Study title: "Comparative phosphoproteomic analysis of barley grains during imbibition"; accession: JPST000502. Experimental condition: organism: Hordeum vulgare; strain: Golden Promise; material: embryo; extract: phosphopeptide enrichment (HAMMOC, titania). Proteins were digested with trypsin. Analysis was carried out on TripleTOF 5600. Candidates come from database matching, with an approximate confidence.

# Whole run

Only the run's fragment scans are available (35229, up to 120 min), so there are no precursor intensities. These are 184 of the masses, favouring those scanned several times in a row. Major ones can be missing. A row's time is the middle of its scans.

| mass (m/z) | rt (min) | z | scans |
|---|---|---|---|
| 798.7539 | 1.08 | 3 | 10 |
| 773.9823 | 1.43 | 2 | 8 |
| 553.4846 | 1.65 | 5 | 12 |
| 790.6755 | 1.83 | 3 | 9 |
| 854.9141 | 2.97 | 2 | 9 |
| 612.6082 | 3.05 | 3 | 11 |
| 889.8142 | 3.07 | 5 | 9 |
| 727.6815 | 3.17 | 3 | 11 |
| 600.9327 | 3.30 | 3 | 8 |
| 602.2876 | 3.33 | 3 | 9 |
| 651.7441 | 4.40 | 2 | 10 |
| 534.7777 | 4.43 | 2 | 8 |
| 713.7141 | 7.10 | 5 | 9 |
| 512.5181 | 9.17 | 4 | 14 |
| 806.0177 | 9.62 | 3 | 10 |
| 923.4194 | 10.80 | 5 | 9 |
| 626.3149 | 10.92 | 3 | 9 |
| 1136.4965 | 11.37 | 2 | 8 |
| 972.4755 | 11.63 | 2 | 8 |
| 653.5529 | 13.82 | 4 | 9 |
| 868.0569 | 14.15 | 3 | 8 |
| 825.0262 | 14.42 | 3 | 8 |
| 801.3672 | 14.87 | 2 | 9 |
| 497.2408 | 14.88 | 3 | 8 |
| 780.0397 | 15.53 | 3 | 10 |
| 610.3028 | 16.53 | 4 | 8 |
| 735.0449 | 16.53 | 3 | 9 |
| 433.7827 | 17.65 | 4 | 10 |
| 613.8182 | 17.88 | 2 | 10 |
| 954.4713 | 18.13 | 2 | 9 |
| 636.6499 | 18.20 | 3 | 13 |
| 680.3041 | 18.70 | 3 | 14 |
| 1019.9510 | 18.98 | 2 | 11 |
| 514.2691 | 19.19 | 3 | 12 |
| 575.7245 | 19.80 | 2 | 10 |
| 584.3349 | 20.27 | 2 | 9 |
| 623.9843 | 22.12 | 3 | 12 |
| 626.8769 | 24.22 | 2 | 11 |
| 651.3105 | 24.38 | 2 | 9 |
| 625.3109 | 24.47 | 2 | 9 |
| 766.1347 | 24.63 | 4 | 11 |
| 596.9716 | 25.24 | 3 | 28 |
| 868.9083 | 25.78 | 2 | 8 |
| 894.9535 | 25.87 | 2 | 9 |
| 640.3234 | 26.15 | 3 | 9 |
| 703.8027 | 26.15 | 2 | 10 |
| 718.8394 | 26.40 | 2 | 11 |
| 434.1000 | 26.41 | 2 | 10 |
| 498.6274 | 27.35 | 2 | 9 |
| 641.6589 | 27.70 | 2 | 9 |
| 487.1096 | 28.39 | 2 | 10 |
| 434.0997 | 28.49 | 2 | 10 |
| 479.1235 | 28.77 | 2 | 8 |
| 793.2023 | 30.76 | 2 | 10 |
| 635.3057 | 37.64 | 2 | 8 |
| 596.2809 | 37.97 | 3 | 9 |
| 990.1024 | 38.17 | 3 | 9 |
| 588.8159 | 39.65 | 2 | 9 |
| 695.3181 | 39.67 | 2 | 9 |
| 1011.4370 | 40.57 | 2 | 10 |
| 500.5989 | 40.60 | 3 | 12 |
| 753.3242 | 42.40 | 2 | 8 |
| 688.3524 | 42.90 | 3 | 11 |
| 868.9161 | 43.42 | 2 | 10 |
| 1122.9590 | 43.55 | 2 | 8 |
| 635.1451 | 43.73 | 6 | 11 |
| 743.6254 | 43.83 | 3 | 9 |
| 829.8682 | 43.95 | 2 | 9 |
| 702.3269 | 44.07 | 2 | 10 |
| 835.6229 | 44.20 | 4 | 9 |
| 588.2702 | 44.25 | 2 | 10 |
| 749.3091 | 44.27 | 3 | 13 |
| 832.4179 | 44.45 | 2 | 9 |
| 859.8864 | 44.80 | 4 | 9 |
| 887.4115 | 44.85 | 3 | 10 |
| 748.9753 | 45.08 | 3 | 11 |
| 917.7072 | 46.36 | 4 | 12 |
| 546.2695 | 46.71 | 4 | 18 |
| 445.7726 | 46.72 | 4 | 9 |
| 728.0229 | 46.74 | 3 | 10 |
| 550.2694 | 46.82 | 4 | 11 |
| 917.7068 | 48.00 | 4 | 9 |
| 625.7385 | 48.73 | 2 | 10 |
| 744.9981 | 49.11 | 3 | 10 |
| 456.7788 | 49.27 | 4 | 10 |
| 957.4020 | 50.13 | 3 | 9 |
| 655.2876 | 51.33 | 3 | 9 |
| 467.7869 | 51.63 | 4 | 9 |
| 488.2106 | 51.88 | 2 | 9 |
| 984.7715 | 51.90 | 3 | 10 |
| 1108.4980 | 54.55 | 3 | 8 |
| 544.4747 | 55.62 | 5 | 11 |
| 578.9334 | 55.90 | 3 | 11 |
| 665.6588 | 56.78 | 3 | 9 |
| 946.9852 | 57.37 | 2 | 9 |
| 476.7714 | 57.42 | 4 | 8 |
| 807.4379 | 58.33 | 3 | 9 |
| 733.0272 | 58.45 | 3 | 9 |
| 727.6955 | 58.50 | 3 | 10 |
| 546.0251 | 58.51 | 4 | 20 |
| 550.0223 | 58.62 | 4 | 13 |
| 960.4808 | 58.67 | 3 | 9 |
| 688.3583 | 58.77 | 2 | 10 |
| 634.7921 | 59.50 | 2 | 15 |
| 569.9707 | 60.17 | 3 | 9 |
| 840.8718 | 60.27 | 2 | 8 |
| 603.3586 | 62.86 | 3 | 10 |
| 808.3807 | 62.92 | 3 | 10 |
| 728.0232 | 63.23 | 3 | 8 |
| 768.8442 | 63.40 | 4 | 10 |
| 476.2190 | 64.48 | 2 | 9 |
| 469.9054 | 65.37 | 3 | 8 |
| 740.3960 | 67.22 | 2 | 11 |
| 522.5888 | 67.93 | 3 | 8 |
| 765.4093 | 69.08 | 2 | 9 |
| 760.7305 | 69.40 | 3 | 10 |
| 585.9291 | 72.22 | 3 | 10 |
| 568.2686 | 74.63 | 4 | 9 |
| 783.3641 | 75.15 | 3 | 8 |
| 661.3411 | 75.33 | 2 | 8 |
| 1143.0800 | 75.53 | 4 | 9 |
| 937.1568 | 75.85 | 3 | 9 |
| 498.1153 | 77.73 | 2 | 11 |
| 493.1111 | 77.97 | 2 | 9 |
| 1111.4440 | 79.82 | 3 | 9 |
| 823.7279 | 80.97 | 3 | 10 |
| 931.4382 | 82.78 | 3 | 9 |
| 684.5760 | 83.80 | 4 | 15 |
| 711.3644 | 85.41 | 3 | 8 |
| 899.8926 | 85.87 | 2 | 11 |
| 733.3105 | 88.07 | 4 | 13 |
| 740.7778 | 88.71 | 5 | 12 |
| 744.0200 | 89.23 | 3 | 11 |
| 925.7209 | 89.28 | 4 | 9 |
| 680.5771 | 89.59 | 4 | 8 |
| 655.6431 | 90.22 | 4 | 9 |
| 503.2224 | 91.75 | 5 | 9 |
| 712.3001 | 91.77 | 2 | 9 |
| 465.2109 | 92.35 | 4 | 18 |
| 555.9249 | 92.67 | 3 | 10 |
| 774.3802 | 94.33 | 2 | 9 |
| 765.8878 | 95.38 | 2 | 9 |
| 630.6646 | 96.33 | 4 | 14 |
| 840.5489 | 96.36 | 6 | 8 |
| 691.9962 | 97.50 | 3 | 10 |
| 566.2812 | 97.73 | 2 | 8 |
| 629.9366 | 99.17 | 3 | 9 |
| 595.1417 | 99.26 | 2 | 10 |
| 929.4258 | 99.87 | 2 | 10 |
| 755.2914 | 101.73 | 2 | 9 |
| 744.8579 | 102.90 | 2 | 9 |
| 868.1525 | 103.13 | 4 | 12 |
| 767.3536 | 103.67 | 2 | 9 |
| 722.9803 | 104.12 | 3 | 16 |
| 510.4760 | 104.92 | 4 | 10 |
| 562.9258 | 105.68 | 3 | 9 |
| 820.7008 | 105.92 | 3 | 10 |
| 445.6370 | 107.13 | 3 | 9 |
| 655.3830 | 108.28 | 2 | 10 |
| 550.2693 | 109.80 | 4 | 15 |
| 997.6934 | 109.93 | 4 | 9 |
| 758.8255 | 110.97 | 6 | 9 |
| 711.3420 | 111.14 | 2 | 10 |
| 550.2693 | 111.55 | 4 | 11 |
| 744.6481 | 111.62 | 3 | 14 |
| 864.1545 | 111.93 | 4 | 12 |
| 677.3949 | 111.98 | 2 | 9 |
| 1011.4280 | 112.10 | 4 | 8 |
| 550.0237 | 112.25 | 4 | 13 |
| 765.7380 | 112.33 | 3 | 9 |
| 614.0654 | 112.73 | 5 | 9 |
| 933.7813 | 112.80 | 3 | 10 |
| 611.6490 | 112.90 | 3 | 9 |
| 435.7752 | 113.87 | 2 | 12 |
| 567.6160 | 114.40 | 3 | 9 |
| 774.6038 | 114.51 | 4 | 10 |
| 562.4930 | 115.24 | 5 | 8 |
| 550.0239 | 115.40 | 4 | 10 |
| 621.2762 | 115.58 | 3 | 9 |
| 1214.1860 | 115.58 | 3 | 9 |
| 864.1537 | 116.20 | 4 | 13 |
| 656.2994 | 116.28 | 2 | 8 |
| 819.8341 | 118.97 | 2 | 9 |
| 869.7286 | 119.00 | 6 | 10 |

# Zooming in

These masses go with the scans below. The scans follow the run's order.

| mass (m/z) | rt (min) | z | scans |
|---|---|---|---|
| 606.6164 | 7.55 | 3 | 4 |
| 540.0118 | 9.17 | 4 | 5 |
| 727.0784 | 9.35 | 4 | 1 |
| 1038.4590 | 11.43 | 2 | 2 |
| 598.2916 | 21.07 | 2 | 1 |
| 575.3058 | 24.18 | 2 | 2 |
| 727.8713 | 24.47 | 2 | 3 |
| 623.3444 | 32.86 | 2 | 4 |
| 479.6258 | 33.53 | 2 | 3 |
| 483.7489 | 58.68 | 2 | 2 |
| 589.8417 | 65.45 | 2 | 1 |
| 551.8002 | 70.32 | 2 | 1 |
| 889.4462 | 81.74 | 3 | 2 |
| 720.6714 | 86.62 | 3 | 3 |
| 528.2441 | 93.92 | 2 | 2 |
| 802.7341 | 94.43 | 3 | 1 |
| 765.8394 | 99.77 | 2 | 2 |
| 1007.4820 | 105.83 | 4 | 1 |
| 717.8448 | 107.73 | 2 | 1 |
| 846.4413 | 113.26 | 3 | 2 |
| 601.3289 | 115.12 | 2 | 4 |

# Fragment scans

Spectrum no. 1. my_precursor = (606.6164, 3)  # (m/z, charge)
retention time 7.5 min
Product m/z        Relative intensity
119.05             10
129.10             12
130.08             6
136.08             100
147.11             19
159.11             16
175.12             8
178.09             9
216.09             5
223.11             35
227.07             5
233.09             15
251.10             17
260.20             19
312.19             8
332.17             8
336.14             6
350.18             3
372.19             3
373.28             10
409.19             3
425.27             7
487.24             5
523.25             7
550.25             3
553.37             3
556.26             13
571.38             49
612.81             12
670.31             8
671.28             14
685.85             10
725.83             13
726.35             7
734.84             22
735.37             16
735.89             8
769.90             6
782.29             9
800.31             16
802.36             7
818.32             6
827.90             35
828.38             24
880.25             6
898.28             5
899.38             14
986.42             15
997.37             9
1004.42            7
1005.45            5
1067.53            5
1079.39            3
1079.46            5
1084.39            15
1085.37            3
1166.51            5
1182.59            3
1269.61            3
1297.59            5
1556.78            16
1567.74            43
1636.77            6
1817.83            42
Ion assignments:
147.11 y1 +K
260.20 y2 +L
373.28 y3 +L
571.38 y5 +PT
612.81 y10^2
670.31 y11^2 +D
734.84 y12^2 +E
1567.74 y13 +V
523.25 y13^3
827.90 y14^2 +S
251.10 b2 +YS
350.18 b3 +V
553.37 y5-H2O
685.85 y12-H3PO4^2
725.83 y12-H2O^2
1556.78 y14-H3PO4
1636.77 y14-H2O
233.09 b2-H2O
223.11 a2
1817.83 precursor
312.19 int PTL
425.27 int PTLL
136.08 immonium Y
Suggested sequence: YSVEDSQRS[+79.9663]DPTLLK
Certainty: toss-up, 60%
Competing matches: YSVEDS[+79.9663]QRSDPTLLK [long shot, 35%]
Localization is not certain.

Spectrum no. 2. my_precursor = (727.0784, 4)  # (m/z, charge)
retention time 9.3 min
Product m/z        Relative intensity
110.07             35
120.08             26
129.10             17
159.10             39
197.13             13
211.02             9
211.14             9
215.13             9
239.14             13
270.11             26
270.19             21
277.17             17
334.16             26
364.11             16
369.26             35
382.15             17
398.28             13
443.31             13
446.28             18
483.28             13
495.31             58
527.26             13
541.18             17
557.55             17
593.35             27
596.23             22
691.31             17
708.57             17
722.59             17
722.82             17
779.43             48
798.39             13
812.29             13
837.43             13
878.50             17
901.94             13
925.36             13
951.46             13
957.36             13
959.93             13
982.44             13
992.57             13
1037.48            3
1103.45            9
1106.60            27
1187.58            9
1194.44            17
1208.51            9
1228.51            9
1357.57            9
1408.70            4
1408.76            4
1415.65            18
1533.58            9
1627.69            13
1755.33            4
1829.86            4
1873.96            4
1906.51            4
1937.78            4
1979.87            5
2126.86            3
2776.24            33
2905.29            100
Ion assignments:
446.28 y3 +WLK
593.35 y4 +F
779.43 y5 +W
878.50 y6 +V
1106.60 y8 +DL
901.94 y14^2
691.31 y17^3 +PGD
270.19 b2 +RI
369.26 b3 +V
1103.45 b8
1533.58 b12
2126.86 b17
129.10 y1-H2O
215.13 y3-NH3^2
722.82 precursor-NH3^4
110.07 immonium H
120.08 immonium F
Suggested sequence: RIVGC[+305.0682]PGDEGEDEHDLVWFWLK
Certainty: long shot, 30%

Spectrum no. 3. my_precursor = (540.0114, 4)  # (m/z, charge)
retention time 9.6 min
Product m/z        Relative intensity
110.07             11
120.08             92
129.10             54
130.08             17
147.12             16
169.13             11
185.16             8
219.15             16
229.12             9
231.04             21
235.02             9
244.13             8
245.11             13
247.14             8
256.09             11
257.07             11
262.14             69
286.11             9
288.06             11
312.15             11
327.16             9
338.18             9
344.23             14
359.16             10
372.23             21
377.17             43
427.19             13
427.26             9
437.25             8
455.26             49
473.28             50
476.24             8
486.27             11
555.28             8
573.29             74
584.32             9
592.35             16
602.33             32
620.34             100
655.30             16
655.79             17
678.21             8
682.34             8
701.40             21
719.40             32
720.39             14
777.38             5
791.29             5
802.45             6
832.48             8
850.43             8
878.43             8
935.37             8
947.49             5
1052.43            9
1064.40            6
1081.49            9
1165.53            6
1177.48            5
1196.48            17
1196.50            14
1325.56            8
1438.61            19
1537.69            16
Ion assignments:
262.14 y2 +DK
377.17 y3 +D
476.24 y4 +V
573.29 y5 +P
701.40 y6 +K
1325.56 y9 +DC[+305.0682]T
1438.61 y10 +I
1537.69 y11 +V
372.23 b4
473.28 b5 +T
620.34 b6 +F
719.40 b7 +V
832.48 b8 +I
129.10 y1-H2O
130.08 y1-NH3
244.13 y2-H2O
245.11 y2-NH3
359.16 y3-H2O
555.28 y5-H2O
455.26 b5-H2O
602.33 b6-H2O
592.35 a6
120.08 immonium F
Suggested sequence: KGSVTFVIDC[+305.0682]TKPVDDK
Certainty: likely, 80%

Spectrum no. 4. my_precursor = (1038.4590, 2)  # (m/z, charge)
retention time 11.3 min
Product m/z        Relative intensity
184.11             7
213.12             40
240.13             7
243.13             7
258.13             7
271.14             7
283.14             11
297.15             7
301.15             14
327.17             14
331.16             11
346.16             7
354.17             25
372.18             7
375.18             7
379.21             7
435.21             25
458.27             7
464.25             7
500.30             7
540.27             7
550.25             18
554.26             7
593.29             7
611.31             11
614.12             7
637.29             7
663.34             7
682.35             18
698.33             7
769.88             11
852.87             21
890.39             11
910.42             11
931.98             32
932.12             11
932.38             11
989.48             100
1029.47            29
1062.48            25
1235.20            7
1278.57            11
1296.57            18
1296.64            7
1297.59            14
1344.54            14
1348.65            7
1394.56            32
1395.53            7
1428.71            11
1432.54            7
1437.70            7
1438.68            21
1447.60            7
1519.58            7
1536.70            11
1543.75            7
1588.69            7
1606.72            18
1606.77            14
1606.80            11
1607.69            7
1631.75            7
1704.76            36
Ion assignments:
550.25 y5
663.34 y6 +L
1394.56 y12
1607.69 y15 +AAA
1704.76 y16 +P
852.87 y16^2
301.15 b4
372.18 b5 +A
540.27 b7 +PA
611.31 b8 +A
682.35 b9 +A
331.16 y3-NH3
1062.48 y10-H3PO4
1447.60 y13-H2O
1438.68 y14-H3PO4
1606.77 y16-H3PO4
283.14 b4-H2O
1428.71 b16-H3PO4
1543.75 b17-H3PO4
989.48 precursor-H3PO4^2
1029.47 precursor-H2O^2
297.15 int GAAP
Suggested sequence: TAGAAPAAAPHS[+79.9663]WGSLDSNSK
Certainty: likely, 70%
Competing matches: TAGAAPAAAPHSWGS[+79.9663]LDSNSK [long shot, 30%]
Localization is not certain.

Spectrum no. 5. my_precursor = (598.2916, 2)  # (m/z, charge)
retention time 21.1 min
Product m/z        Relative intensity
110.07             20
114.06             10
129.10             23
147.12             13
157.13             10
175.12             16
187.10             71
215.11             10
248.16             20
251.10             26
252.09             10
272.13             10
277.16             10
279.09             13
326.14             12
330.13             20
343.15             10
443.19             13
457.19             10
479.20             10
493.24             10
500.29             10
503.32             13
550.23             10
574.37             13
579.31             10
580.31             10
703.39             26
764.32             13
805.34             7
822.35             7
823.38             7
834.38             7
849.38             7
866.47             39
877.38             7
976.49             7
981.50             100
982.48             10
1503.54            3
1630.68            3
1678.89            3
Ion assignments:
147.12 y1 +K
248.16 y2 +T
503.32 y5 +ALA
703.39 y7 +EA
866.47 y8 +Y
981.50 y9 +D
330.13 b3 +DVD
764.32 b7
877.38 b8 +L
Suggested sequence: DVDYEAALATK
Certainty: very likely, 90%

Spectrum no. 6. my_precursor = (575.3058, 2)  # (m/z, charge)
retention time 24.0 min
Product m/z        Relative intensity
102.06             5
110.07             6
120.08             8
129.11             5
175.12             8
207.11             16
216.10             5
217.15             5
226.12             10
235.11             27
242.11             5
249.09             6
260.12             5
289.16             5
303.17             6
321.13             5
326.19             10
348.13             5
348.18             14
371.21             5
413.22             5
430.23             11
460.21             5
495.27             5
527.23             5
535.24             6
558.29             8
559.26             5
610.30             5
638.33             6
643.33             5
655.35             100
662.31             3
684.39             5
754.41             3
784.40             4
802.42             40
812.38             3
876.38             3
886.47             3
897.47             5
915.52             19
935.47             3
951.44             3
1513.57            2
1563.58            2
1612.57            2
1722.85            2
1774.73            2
Ion assignments:
175.12 y1 +R
430.23 y4 +SPA
558.29 y5 +Q
655.35 y6 +P
802.42 y7 +F
235.11 b2 +AY
326.19 y3-NH3
413.22 y4-NH3
638.33 y6-NH3
784.40 y7-H2O
207.11 a2
120.08 immonium F
Suggested sequence: AYLFPQSPAR
Certainty: near certain, 99%

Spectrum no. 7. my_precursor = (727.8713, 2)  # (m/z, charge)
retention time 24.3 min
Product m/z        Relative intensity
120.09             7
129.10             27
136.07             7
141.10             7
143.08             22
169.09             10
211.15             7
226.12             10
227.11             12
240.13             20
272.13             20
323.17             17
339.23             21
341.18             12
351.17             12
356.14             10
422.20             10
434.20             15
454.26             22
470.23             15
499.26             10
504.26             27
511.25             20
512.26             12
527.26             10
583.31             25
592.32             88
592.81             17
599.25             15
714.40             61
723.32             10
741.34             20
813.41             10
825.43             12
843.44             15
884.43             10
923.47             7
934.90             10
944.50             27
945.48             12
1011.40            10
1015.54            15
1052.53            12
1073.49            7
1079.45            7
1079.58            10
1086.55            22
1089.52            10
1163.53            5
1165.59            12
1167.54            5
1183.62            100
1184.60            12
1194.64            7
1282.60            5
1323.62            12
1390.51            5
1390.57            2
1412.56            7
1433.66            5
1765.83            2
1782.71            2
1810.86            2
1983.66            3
Ion assignments:
504.26 y4
714.40 y6 +PL
843.44 y7 +E
944.50 y8 +T
1015.54 y9 +A
1086.55 y10 +A
1183.62 y11 +P
592.32 y11^2
143.08 b2 +AA
272.13 b3 +E
511.25 b6 +PAA
741.34 b8 +TE
1079.58 b11 +PLK
1323.62 b13 +DE
825.43 y7-H2O
499.26 y9-H2O^2
1165.59 y11-H2O
583.31 y11-H2O^2
351.17 b4-H2O
422.20 b5-H2O
240.13 int PAA
454.26 int PLKD
470.23 int PAATE
Suggested sequence: AAEPAATEPLKDEL
Certainty: near certain, 99%

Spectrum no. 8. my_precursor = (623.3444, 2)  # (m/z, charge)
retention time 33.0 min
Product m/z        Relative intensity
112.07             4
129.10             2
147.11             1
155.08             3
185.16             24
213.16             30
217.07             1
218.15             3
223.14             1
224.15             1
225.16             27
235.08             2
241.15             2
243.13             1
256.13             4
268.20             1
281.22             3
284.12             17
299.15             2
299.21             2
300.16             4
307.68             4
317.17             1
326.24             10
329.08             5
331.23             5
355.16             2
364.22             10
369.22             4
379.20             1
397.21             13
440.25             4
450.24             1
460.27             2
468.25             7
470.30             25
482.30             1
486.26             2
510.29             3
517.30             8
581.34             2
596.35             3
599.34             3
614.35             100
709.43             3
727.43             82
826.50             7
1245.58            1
Ion assignments:
147.11 y1 +K
218.15 y2 +A
331.23 y3 +I
460.27 y4 +E
517.30 y5 +G
614.35 y6 +P
307.68 y6^2
596.35 y6-H2O
440.25 b4-CH4SO
284.12 int PGE
300.16 int GEI
397.21 int PGEI
468.25 int PGEIA
Suggested sequence: KDM[+15.9949]IKPGEIAK
Certainty: likely, 75%

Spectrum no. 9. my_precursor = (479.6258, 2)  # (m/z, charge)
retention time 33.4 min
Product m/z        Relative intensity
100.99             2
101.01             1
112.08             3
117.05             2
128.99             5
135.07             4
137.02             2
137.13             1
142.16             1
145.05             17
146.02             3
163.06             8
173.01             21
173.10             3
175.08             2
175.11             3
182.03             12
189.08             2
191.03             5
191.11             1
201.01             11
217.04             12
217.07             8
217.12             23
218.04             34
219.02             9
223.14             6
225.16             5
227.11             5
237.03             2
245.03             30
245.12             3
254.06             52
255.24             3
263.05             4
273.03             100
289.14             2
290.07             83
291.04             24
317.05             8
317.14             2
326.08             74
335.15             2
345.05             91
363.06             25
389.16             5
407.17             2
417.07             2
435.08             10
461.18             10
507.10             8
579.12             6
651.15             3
Ion assignments: no ion series assigned
Suggested sequence: no confident match

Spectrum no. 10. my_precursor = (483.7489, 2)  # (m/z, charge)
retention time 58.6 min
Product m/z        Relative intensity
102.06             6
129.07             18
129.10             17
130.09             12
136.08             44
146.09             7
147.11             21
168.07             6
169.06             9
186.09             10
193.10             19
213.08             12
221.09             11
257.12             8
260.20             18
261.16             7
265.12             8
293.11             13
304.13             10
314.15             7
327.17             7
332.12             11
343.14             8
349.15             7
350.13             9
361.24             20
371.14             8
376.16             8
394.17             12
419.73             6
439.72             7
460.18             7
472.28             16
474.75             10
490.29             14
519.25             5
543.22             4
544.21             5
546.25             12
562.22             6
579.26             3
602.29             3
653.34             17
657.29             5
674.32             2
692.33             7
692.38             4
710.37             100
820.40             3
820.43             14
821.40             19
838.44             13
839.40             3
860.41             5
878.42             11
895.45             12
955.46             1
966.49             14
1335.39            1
Ion assignments:
147.11 y1 +K
260.20 y2 +L
361.24 y3 +T
490.29 y4 +E
653.34 y5 +Y
327.17 y5^2
710.37 y6 +G
838.44 y7 +Q
895.45 y8 +G
129.07 b2 +AG
257.12 b3 +Q
314.15 b4 +G
820.40 b8
129.10 y1-H2O
130.09 y1-NH3
472.28 y4-H2O
820.43 y7-H2O
821.40 y7-NH3
878.42 y8-NH3
439.72 y8-NH3^2
460.18 b5-NH3
474.75 precursor-H2O^2
966.49 precursor
186.09 int GQ
193.10 int GY-CO
221.09 int GY
265.12 int YE-CO
293.11 int YE
349.15 int QGY
136.08 immonium Y
Suggested sequence: AGQGYETLK
Certainty: near certain, 99%

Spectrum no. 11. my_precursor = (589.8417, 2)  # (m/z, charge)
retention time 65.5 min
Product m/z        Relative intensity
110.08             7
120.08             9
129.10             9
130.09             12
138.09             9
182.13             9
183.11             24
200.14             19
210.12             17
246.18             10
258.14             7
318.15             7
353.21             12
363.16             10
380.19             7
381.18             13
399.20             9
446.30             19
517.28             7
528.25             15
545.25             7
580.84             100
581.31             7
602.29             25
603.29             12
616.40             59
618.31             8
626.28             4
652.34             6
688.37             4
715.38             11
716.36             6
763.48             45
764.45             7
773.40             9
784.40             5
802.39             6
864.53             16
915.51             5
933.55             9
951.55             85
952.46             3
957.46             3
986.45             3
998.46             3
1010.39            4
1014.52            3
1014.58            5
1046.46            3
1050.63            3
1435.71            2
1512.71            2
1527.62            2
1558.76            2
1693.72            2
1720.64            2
Ion assignments:
246.18 y2 +VK
446.30 y4 +SL
616.40 y6 +GL
763.48 y7 +F
864.53 y8 +T
951.55 y9 +S
1050.63 y10 +V
129.10 y1-H2O
130.09 y1-NH3
933.55 y9-H2O
210.12 b2-H2O
399.20 b4-NH3
602.29 b6-H2O
603.29 b6-NH3
715.38 b7-H2O
716.36 b7-NH3
802.39 b8-H2O
915.51 b9-H2O
1014.58 b10-H2O
200.14 a2
580.84 precursor-H2O^2
120.08 immonium F
Suggested sequence: QVSTFGLSLVK
Certainty: near certain, 99%

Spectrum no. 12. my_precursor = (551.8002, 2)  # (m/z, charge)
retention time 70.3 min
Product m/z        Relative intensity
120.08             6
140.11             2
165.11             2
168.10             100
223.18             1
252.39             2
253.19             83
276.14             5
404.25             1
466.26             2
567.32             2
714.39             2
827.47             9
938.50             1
Ion assignments:
404.25 y4
567.32 y5 +Y
714.39 y6 +F
827.47 y7 +I
276.14 b2 +FQ
938.50 y8-NH3
120.08 immonium F
Suggested sequence: FQIFYSGIK
Certainty: very likely, 90%

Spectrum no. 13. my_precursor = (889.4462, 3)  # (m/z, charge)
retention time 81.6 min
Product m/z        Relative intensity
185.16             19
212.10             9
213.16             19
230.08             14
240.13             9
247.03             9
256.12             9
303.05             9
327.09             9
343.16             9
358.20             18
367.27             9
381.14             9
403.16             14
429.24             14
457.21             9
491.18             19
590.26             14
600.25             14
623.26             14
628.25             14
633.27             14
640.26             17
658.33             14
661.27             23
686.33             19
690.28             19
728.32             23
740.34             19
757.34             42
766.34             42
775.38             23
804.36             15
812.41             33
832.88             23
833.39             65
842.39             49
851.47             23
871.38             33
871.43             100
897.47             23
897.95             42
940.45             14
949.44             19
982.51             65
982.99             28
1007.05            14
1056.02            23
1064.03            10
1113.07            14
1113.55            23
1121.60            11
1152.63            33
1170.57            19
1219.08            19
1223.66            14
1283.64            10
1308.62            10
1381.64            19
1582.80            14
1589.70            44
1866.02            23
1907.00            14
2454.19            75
Ion assignments:
812.41 y7
949.44 y8 +H
1381.64 y12
1907.00 y17
982.51 y18^2 +G
1056.02 y19^2 +F
1113.07 y20^2 +N
1170.57 y21^2 +D
2454.19 y22 +N
213.16 b2 +VI
358.20 y3-H3PO4
851.47 y8-H3PO4
1152.63 y11-H3PO4
1582.80 y15-H3PO4
1866.02 y18-H3PO4
1007.05 y19-H3PO4^2
1219.08 y22-NH3^2
185.16 a2
Suggested sequence: VINDNFGIIEGLMTTVHAITAT[+79.9663]QK
Certainty: likely, 75%
Competing matches: VINDNFGIIEGLMTTVHAIT[+79.9663]ATQK [long shot, 25%]
Localization is not certain.

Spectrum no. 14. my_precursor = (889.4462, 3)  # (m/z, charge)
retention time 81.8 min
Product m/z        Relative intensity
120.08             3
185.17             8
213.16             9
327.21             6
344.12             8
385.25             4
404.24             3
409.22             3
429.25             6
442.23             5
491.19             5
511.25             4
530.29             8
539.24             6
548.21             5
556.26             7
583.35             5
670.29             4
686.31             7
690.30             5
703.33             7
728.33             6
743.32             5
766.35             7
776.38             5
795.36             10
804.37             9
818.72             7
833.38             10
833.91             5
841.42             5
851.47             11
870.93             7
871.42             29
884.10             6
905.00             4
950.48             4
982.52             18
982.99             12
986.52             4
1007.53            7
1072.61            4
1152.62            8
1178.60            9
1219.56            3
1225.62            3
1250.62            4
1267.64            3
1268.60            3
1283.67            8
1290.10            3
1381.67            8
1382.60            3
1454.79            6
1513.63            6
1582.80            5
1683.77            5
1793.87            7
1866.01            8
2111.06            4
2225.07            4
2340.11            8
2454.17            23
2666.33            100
Ion assignments:
1250.62 y11
1381.67 y12 +M
776.38 y14^2 +GL
1793.87 y16 +IE
982.52 y18^2 +GI
2111.06 y19 +F
2225.07 y20 +N
2340.11 y21 +D
2454.17 y22 +N
818.72 y22^3
213.16 b2 +VI
442.23 b4 +ND
556.26 b5 +N
703.33 b6 +F
986.52 b9 +GII
429.25 y4-H3PO4
530.29 y5-H3PO4
795.36 y7-NH3
851.47 y8-H3PO4
1152.62 y11-H3PO4
1283.67 y12-H3PO4
1582.80 y15-H3PO4
905.00 y17-H3PO4^2
1866.01 y18-H3PO4
1178.60 y22-H3PO4^2
539.24 b5-NH3
686.31 b6-NH3
1267.64 b12-H2O
185.17 a2
344.12 int NDN
409.22 int TVHA
120.08 immonium F
Suggested sequence: VINDNFGIIEGLMTTVHAITAT[+79.9663]QK
Certainty: likely, 75%
Competing matches: VINDNFGIIEGLMTTVHAIT[+79.9663]ATQK [long shot, 20%]
Localization is not certain.

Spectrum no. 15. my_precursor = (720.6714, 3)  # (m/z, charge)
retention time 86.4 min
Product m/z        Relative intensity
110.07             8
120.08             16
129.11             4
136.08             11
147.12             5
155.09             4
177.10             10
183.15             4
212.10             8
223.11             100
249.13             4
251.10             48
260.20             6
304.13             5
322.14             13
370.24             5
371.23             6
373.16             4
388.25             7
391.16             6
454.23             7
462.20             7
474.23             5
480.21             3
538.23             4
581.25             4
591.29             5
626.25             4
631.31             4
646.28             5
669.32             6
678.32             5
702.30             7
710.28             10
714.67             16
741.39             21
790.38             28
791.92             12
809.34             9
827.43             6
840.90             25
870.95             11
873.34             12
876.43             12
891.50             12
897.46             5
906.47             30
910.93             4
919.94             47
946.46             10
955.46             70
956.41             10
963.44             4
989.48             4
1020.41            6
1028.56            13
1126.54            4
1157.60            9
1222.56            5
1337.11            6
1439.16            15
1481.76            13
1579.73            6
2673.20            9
Ion assignments:
147.12 y1 +K
260.20 y2 +L
388.25 y3 +Q
989.48 y8
1126.54 y9 +H
1579.73 y13
790.38 y13^2
840.90 y14^2 +T
876.43 y15^2 +A
919.94 y16^2 +S
955.46 y17^2 +A
251.10 b2 +SY
322.14 b3 +A
480.21 b5 +SA
581.25 b6 +T
678.32 b7 +P
370.24 y3-H2O
371.23 y3-NH3
891.50 y8-H3PO4
1028.56 y9-H3PO4
1157.60 y10-H3PO4
1481.76 y13-H3PO4
741.39 y13-H3PO4^2
791.92 y14-H3PO4^2
827.43 y15-H3PO4^2
870.95 y16-H3PO4^2
910.93 y16-H2O^2
906.47 y17-H3PO4^2
946.46 y17-H2O^2
304.13 b3-H2O
391.16 b4-H2O
462.20 b5-H2O
223.11 a2
714.67 precursor-H2O^3
212.10 int PN
454.23 int PNLE
591.29 int PNLEH
110.07 immonium H
120.08 immonium F
136.08 immonium Y
Suggested sequence: SYASATPNLEHSFS[+79.9663]SIQLK
Certainty: toss-up, 60%
Competing matches: SYASATPNLEHS[+79.9663]FSSIQLK [long shot, 25%]; SYASATPNLEHSFSS[+79.9663]IQLK [long shot, 15%]
Localization is not certain.

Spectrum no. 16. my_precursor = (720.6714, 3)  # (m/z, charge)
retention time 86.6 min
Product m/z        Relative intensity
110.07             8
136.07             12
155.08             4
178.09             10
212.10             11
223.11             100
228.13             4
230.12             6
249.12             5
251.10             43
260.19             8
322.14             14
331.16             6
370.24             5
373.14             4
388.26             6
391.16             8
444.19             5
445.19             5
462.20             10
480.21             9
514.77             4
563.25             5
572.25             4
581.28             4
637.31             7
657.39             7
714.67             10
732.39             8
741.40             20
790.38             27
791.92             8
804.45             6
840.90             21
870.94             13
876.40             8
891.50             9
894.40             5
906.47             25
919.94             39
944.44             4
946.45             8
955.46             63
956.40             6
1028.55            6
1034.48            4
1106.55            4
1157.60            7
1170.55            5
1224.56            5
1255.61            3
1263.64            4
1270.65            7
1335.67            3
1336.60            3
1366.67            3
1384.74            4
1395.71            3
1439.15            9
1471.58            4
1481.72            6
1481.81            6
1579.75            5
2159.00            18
Ion assignments:
388.26 y3 +QLK
1579.75 y13
790.38 y13^2
840.90 y14^2 +T
919.94 y16^2 +SA
955.46 y17^2 +A
637.31 y17^3
251.10 b2 +SY
322.14 b3 +A
480.21 b5 +SA
1034.48 b10
370.24 y3-H2O
657.39 y6-H3PO4
804.45 y7-H3PO4
891.50 y8-H3PO4
1028.55 y9-H3PO4
1157.60 y10-H3PO4
1384.74 y12-H3PO4
741.40 y13-H3PO4^2
791.92 y14-H3PO4^2
870.94 y16-H3PO4^2
906.47 y17-H3PO4^2
946.45 y17-H2O^2
391.16 b4-H2O
462.20 b5-H2O
563.25 b6-H2O
223.11 a2
714.67 precursor-H2O^3
212.10 int PN
331.16 int ASAT
110.07 immonium H
136.07 immonium Y
Suggested sequence: SYASATPNLEHSFS[+79.9663]SIQLK
Certainty: toss-up, 60%
Competing matches: SYASATPNLEHSFSS[+79.9663]IQLK [long shot, 35%]
Localization is not certain.

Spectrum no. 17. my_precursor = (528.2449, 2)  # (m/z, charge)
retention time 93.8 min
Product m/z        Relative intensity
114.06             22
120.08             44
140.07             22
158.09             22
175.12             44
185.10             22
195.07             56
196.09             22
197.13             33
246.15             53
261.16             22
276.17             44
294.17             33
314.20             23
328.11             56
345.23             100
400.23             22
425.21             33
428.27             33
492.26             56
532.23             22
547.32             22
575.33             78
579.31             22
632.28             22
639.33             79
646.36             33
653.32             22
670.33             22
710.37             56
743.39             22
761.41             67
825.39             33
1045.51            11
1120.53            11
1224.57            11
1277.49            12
Ion assignments:
175.12 y1 +R
246.15 y2 +A
345.23 y3 +V
492.26 y4 +M[+15.9949]
639.33 y5 +F
710.37 y6 +A
825.39 y7 +D
575.33 y5-CH4SO
328.11 b3-H2O
120.08 immonium F
Suggested sequence: ETDAFM[+15.9949]VAR
Certainty: near certain, 99%

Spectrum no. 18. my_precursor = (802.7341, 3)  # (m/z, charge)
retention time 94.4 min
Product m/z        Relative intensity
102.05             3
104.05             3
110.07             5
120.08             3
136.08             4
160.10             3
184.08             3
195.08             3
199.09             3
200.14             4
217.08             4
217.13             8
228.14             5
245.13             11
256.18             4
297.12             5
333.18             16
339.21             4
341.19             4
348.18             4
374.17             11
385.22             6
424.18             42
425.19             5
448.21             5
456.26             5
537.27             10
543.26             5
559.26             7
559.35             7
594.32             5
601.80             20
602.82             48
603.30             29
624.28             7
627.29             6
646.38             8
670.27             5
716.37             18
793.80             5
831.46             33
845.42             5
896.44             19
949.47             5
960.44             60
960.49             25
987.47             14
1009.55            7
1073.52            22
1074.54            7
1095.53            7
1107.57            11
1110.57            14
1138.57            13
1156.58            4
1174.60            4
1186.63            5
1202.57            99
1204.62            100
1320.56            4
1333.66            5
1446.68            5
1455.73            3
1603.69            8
Ion assignments:
333.18 y3 +DAK
559.35 y5 +LL
646.38 y6 +S
831.46 y8 +GQ
960.49 y9 +E
1107.57 y10 +F
1204.62 y11 +P
602.82 y11^2
1333.66 y12 +E
256.18 b2 +RV
385.22 b3 +E
456.26 b4 +A
603.30 b5 +M[+15.9949]
716.37 b6 +I
845.42 b7 +E
960.44 b8 +D
1073.52 b9 +L
537.27 b9^2
1202.57 b10 +E
601.80 b10^2
1446.68 b12 +PF
1186.63 y11-H2O
1138.57 b10-CH4SO
217.13 int PF-CO
245.13 int PF
104.05 immonium M
Suggested sequence: RVEAM[+15.9949]IEDLEPFEGQSLLDAK
Certainty: near certain, 99%

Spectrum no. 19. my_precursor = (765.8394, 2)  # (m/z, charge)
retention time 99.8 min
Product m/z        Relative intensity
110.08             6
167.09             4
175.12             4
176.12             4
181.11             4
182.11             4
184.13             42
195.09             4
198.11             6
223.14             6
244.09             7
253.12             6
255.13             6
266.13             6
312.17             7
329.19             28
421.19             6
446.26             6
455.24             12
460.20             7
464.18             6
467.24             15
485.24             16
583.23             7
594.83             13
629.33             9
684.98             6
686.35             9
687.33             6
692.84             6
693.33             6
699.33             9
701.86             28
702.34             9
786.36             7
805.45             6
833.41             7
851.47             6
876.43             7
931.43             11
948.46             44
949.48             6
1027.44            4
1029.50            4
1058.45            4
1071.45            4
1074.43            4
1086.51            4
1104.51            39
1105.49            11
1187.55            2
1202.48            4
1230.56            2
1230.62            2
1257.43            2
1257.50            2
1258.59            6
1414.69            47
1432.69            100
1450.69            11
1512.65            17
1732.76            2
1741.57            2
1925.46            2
Ion assignments:
175.12 y1 +R
329.19 y3 +PG
583.23 y5 +SS[+79.9663]
629.33 b7
686.35 b8 +G
833.41 b9 +F
948.46 b10 +D
1202.48 b12 +SS[+79.9663]
312.17 y3-NH3
485.24 y5-H3PO4
931.43 b10-NH3
1104.51 b12-H3PO4
1258.59 b14-H3PO4
Suggested sequence: RGGGSTLGFDSS[+79.9663]PGR
Certainty: likely, 80%
Competing matches: RGGGSTLGFDS[+79.9663]SPGR [long shot, 10%]
Localization is not certain.

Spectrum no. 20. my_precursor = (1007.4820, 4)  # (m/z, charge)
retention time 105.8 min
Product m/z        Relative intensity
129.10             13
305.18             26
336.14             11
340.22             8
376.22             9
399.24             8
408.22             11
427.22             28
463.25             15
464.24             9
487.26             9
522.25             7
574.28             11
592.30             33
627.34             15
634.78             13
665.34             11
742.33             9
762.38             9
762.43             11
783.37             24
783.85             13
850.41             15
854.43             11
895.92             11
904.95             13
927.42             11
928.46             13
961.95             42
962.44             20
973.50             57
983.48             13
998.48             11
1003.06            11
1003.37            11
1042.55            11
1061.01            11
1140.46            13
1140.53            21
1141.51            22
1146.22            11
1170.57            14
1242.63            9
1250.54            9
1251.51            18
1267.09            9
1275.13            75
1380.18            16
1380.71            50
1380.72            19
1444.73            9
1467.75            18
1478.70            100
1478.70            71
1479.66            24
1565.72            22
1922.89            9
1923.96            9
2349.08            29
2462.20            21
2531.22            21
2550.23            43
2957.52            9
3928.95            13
Ion assignments:
305.18 y3 +SAK
376.22 y4 +A
463.25 y5 +S
592.30 y6 +E
973.50 y10
487.26 y10^2
634.78 y12^2 +QS[+79.9663]
1478.70 y14 +PI
1565.72 y15 +S
783.37 y15^2
464.24 b8^2
1242.63 b11 +PFA
665.34 b12^2 +S
1922.89 b17
961.95 b17^2
1061.01 b19^2 +PT
2349.08 b21 +LD
2462.20 b22 +I
1275.13 b23^2 +S
850.41 b23^3
1380.18 b25^2 +PI
574.28 y6-H2O
1170.57 y12-H3PO4
1250.54 y12-H2O
1251.51 y12-NH3
1380.71 y14-H3PO4
1467.75 y15-H3PO4
895.92 b16-NH3^2
2531.22 b23-H2O
1478.70 b27-H3PO4^2
427.22 int DPTL
627.34 int PTLDIS
Suggested sequence: SSIKPHYNPFASTFETDPTLDISPIQS[+79.9663]PNAVESASAK
Certainty: very likely, 90%

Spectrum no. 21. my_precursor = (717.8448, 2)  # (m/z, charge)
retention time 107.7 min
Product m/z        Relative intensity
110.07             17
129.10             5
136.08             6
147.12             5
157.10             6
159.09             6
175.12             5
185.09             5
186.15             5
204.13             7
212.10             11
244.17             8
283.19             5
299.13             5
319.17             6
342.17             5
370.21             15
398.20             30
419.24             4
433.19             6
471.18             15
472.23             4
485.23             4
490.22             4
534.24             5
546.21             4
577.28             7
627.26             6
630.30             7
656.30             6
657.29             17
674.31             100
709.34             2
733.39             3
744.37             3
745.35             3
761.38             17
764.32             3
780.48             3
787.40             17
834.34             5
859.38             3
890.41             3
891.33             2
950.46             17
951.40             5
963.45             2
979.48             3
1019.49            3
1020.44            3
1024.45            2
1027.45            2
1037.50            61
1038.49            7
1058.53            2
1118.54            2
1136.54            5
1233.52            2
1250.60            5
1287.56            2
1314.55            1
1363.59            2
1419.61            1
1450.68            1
Ion assignments:
147.12 y1 +K
319.17 y3 +N[+0.9840]G
490.22 y5 +GN
674.31 y7 +PS
787.40 y8 +I
950.46 y9 +Y
1037.50 y10 +S
1136.54 y11 +V
1250.60 y12 +N
185.09 b2 +SP
299.13 b3 +N
398.20 b4 +V
761.38 b7 +SYI
129.10 y1-H2O
656.30 y7-H2O
657.29 y7-NH3
1019.49 y10-H2O
1020.44 y10-NH3
1118.54 y11-H2O
630.30 b6-H2O
157.10 a2
733.39 a7
709.34 precursor-NH3^2
212.10 int PN
136.08 immonium Y
Suggested sequence: SPNVSYIPSGNN[+0.9840]GK
Certainty: very likely, 95%

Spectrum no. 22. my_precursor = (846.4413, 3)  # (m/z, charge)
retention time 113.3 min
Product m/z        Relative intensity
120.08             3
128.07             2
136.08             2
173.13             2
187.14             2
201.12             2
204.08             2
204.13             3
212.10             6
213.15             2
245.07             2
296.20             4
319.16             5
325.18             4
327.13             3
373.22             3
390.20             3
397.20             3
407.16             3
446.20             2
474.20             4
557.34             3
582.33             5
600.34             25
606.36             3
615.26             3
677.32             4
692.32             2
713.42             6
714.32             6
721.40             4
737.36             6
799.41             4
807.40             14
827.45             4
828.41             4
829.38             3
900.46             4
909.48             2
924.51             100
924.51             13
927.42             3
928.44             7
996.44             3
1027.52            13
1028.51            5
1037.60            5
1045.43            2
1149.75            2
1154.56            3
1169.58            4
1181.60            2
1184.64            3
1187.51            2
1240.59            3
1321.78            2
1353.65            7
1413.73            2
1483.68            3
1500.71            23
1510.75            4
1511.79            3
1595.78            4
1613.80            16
Ion assignments:
204.13 y2 +GK
319.16 y3 +D
390.20 y4 +A
600.34 y6 +PL
713.42 y7 +I
827.45 y8 +N
924.51 y9 +P
1037.60 y10 +I
1413.73 y13 +DNF
909.48 y17^2
201.12 b2 +VT
928.44 b8
1027.52 b9 +V
1353.65 b12 +PDN
677.32 b12^2
1500.71 b13 +F
1613.80 b14 +I
807.40 b14^2
582.33 y6-H2O
900.46 y17-H2O^2
1483.68 b13-NH3
1595.78 b14-H2O
173.13 a2
212.10 int PN
325.18 int IPN
327.13 int PDN
397.20 int PLAD
474.20 int PDNF
Suggested sequence: VTLYQDAHVPDNFIPNIPLADGK
Certainty: near certain, 99%

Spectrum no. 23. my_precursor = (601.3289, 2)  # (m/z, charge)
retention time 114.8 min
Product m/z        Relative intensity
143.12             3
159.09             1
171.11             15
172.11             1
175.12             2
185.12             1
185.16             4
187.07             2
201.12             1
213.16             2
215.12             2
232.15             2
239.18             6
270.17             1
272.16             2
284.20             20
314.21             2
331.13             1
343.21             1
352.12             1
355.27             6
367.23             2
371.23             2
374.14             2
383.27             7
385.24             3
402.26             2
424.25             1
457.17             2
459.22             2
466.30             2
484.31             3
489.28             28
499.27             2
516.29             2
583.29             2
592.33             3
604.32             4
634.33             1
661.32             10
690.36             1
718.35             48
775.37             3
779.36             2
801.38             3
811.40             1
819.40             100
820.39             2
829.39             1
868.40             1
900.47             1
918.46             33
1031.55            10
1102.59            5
Ion assignments:
175.12 y1 +R
489.28 y5
661.32 y7 +GD
718.35 y8 +G
819.40 y9 +T
918.46 y10 +V
1031.55 y11 +L
516.29 y11^2
1102.59 y12 +A
171.11 b2 +VA
284.20 b3 +L
383.27 b4 +V
484.31 b5 +T
215.12 y2-NH3
801.38 y9-H2O
900.47 y10-H2O
466.30 b5-H2O
143.12 a2
355.27 a4
592.33 precursor-H2O^2
185.16 int LV-CO
201.12 int VT
213.16 int LV
314.21 int LVT
Suggested sequence: VALVTGGDSGIGR
Certainty: very likely, 95%
Competing matches: VAIVTGGDSGIGR [long shot, 5%]
Mass alone cannot separate the I and L versions.

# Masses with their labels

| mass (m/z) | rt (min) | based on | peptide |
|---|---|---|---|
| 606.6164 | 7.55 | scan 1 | YSVEDSQRS[+79.9663]DPTLLK (site uncertain) |
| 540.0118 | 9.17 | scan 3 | KGSVTFVIDC[+305.0682]TKPVDDK (uncertain) |
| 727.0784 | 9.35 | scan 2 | RIVGC[+305.0682]PGDEGEDEHDLVWFWLK (only a guess) |
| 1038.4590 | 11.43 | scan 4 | TAGAAPAAAPHS[+79.9663]WGSLDSNSK (site uncertain) |
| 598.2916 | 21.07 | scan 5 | DVDYEAALATK |
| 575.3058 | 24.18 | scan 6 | AYLFPQSPAR |
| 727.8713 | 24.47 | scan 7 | AAEPAATEPLKDEL |
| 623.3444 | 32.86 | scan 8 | KDM[+15.9949]IKPGEIAK (uncertain) |
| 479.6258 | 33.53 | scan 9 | not assigned |
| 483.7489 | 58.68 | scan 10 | AGQGYETLK |
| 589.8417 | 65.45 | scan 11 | QVSTFGLSLVK |
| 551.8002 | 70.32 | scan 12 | FQIFYSGIK |
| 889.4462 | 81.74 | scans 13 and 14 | VINDNFGIIEGLMTTVHAITAT[+79.9663]QK (site uncertain) |
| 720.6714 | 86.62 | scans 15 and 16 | SYASATPNLEHSFS[+79.9663]SIQLK (site uncertain) |
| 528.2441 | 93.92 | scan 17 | ETDAFM[+15.9949]VAR |
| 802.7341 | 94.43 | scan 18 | RVEAM[+15.9949]IEDLEPFEGQSLLDAK |
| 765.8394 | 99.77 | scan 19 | RGGGSTLGFDSS[+79.9663]PGR (site uncertain) |
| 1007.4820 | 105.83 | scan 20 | SSIKPHYNPFASTFETDPTLDISPIQS[+79.9663]PNAVESASAK |
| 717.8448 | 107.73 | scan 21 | SPNVSYIPSGNN[+0.9840]GK |
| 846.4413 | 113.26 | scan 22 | VTLYQDAHVPDNFIPNIPLADGK |
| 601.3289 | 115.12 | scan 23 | VALVTGGDSGIGR |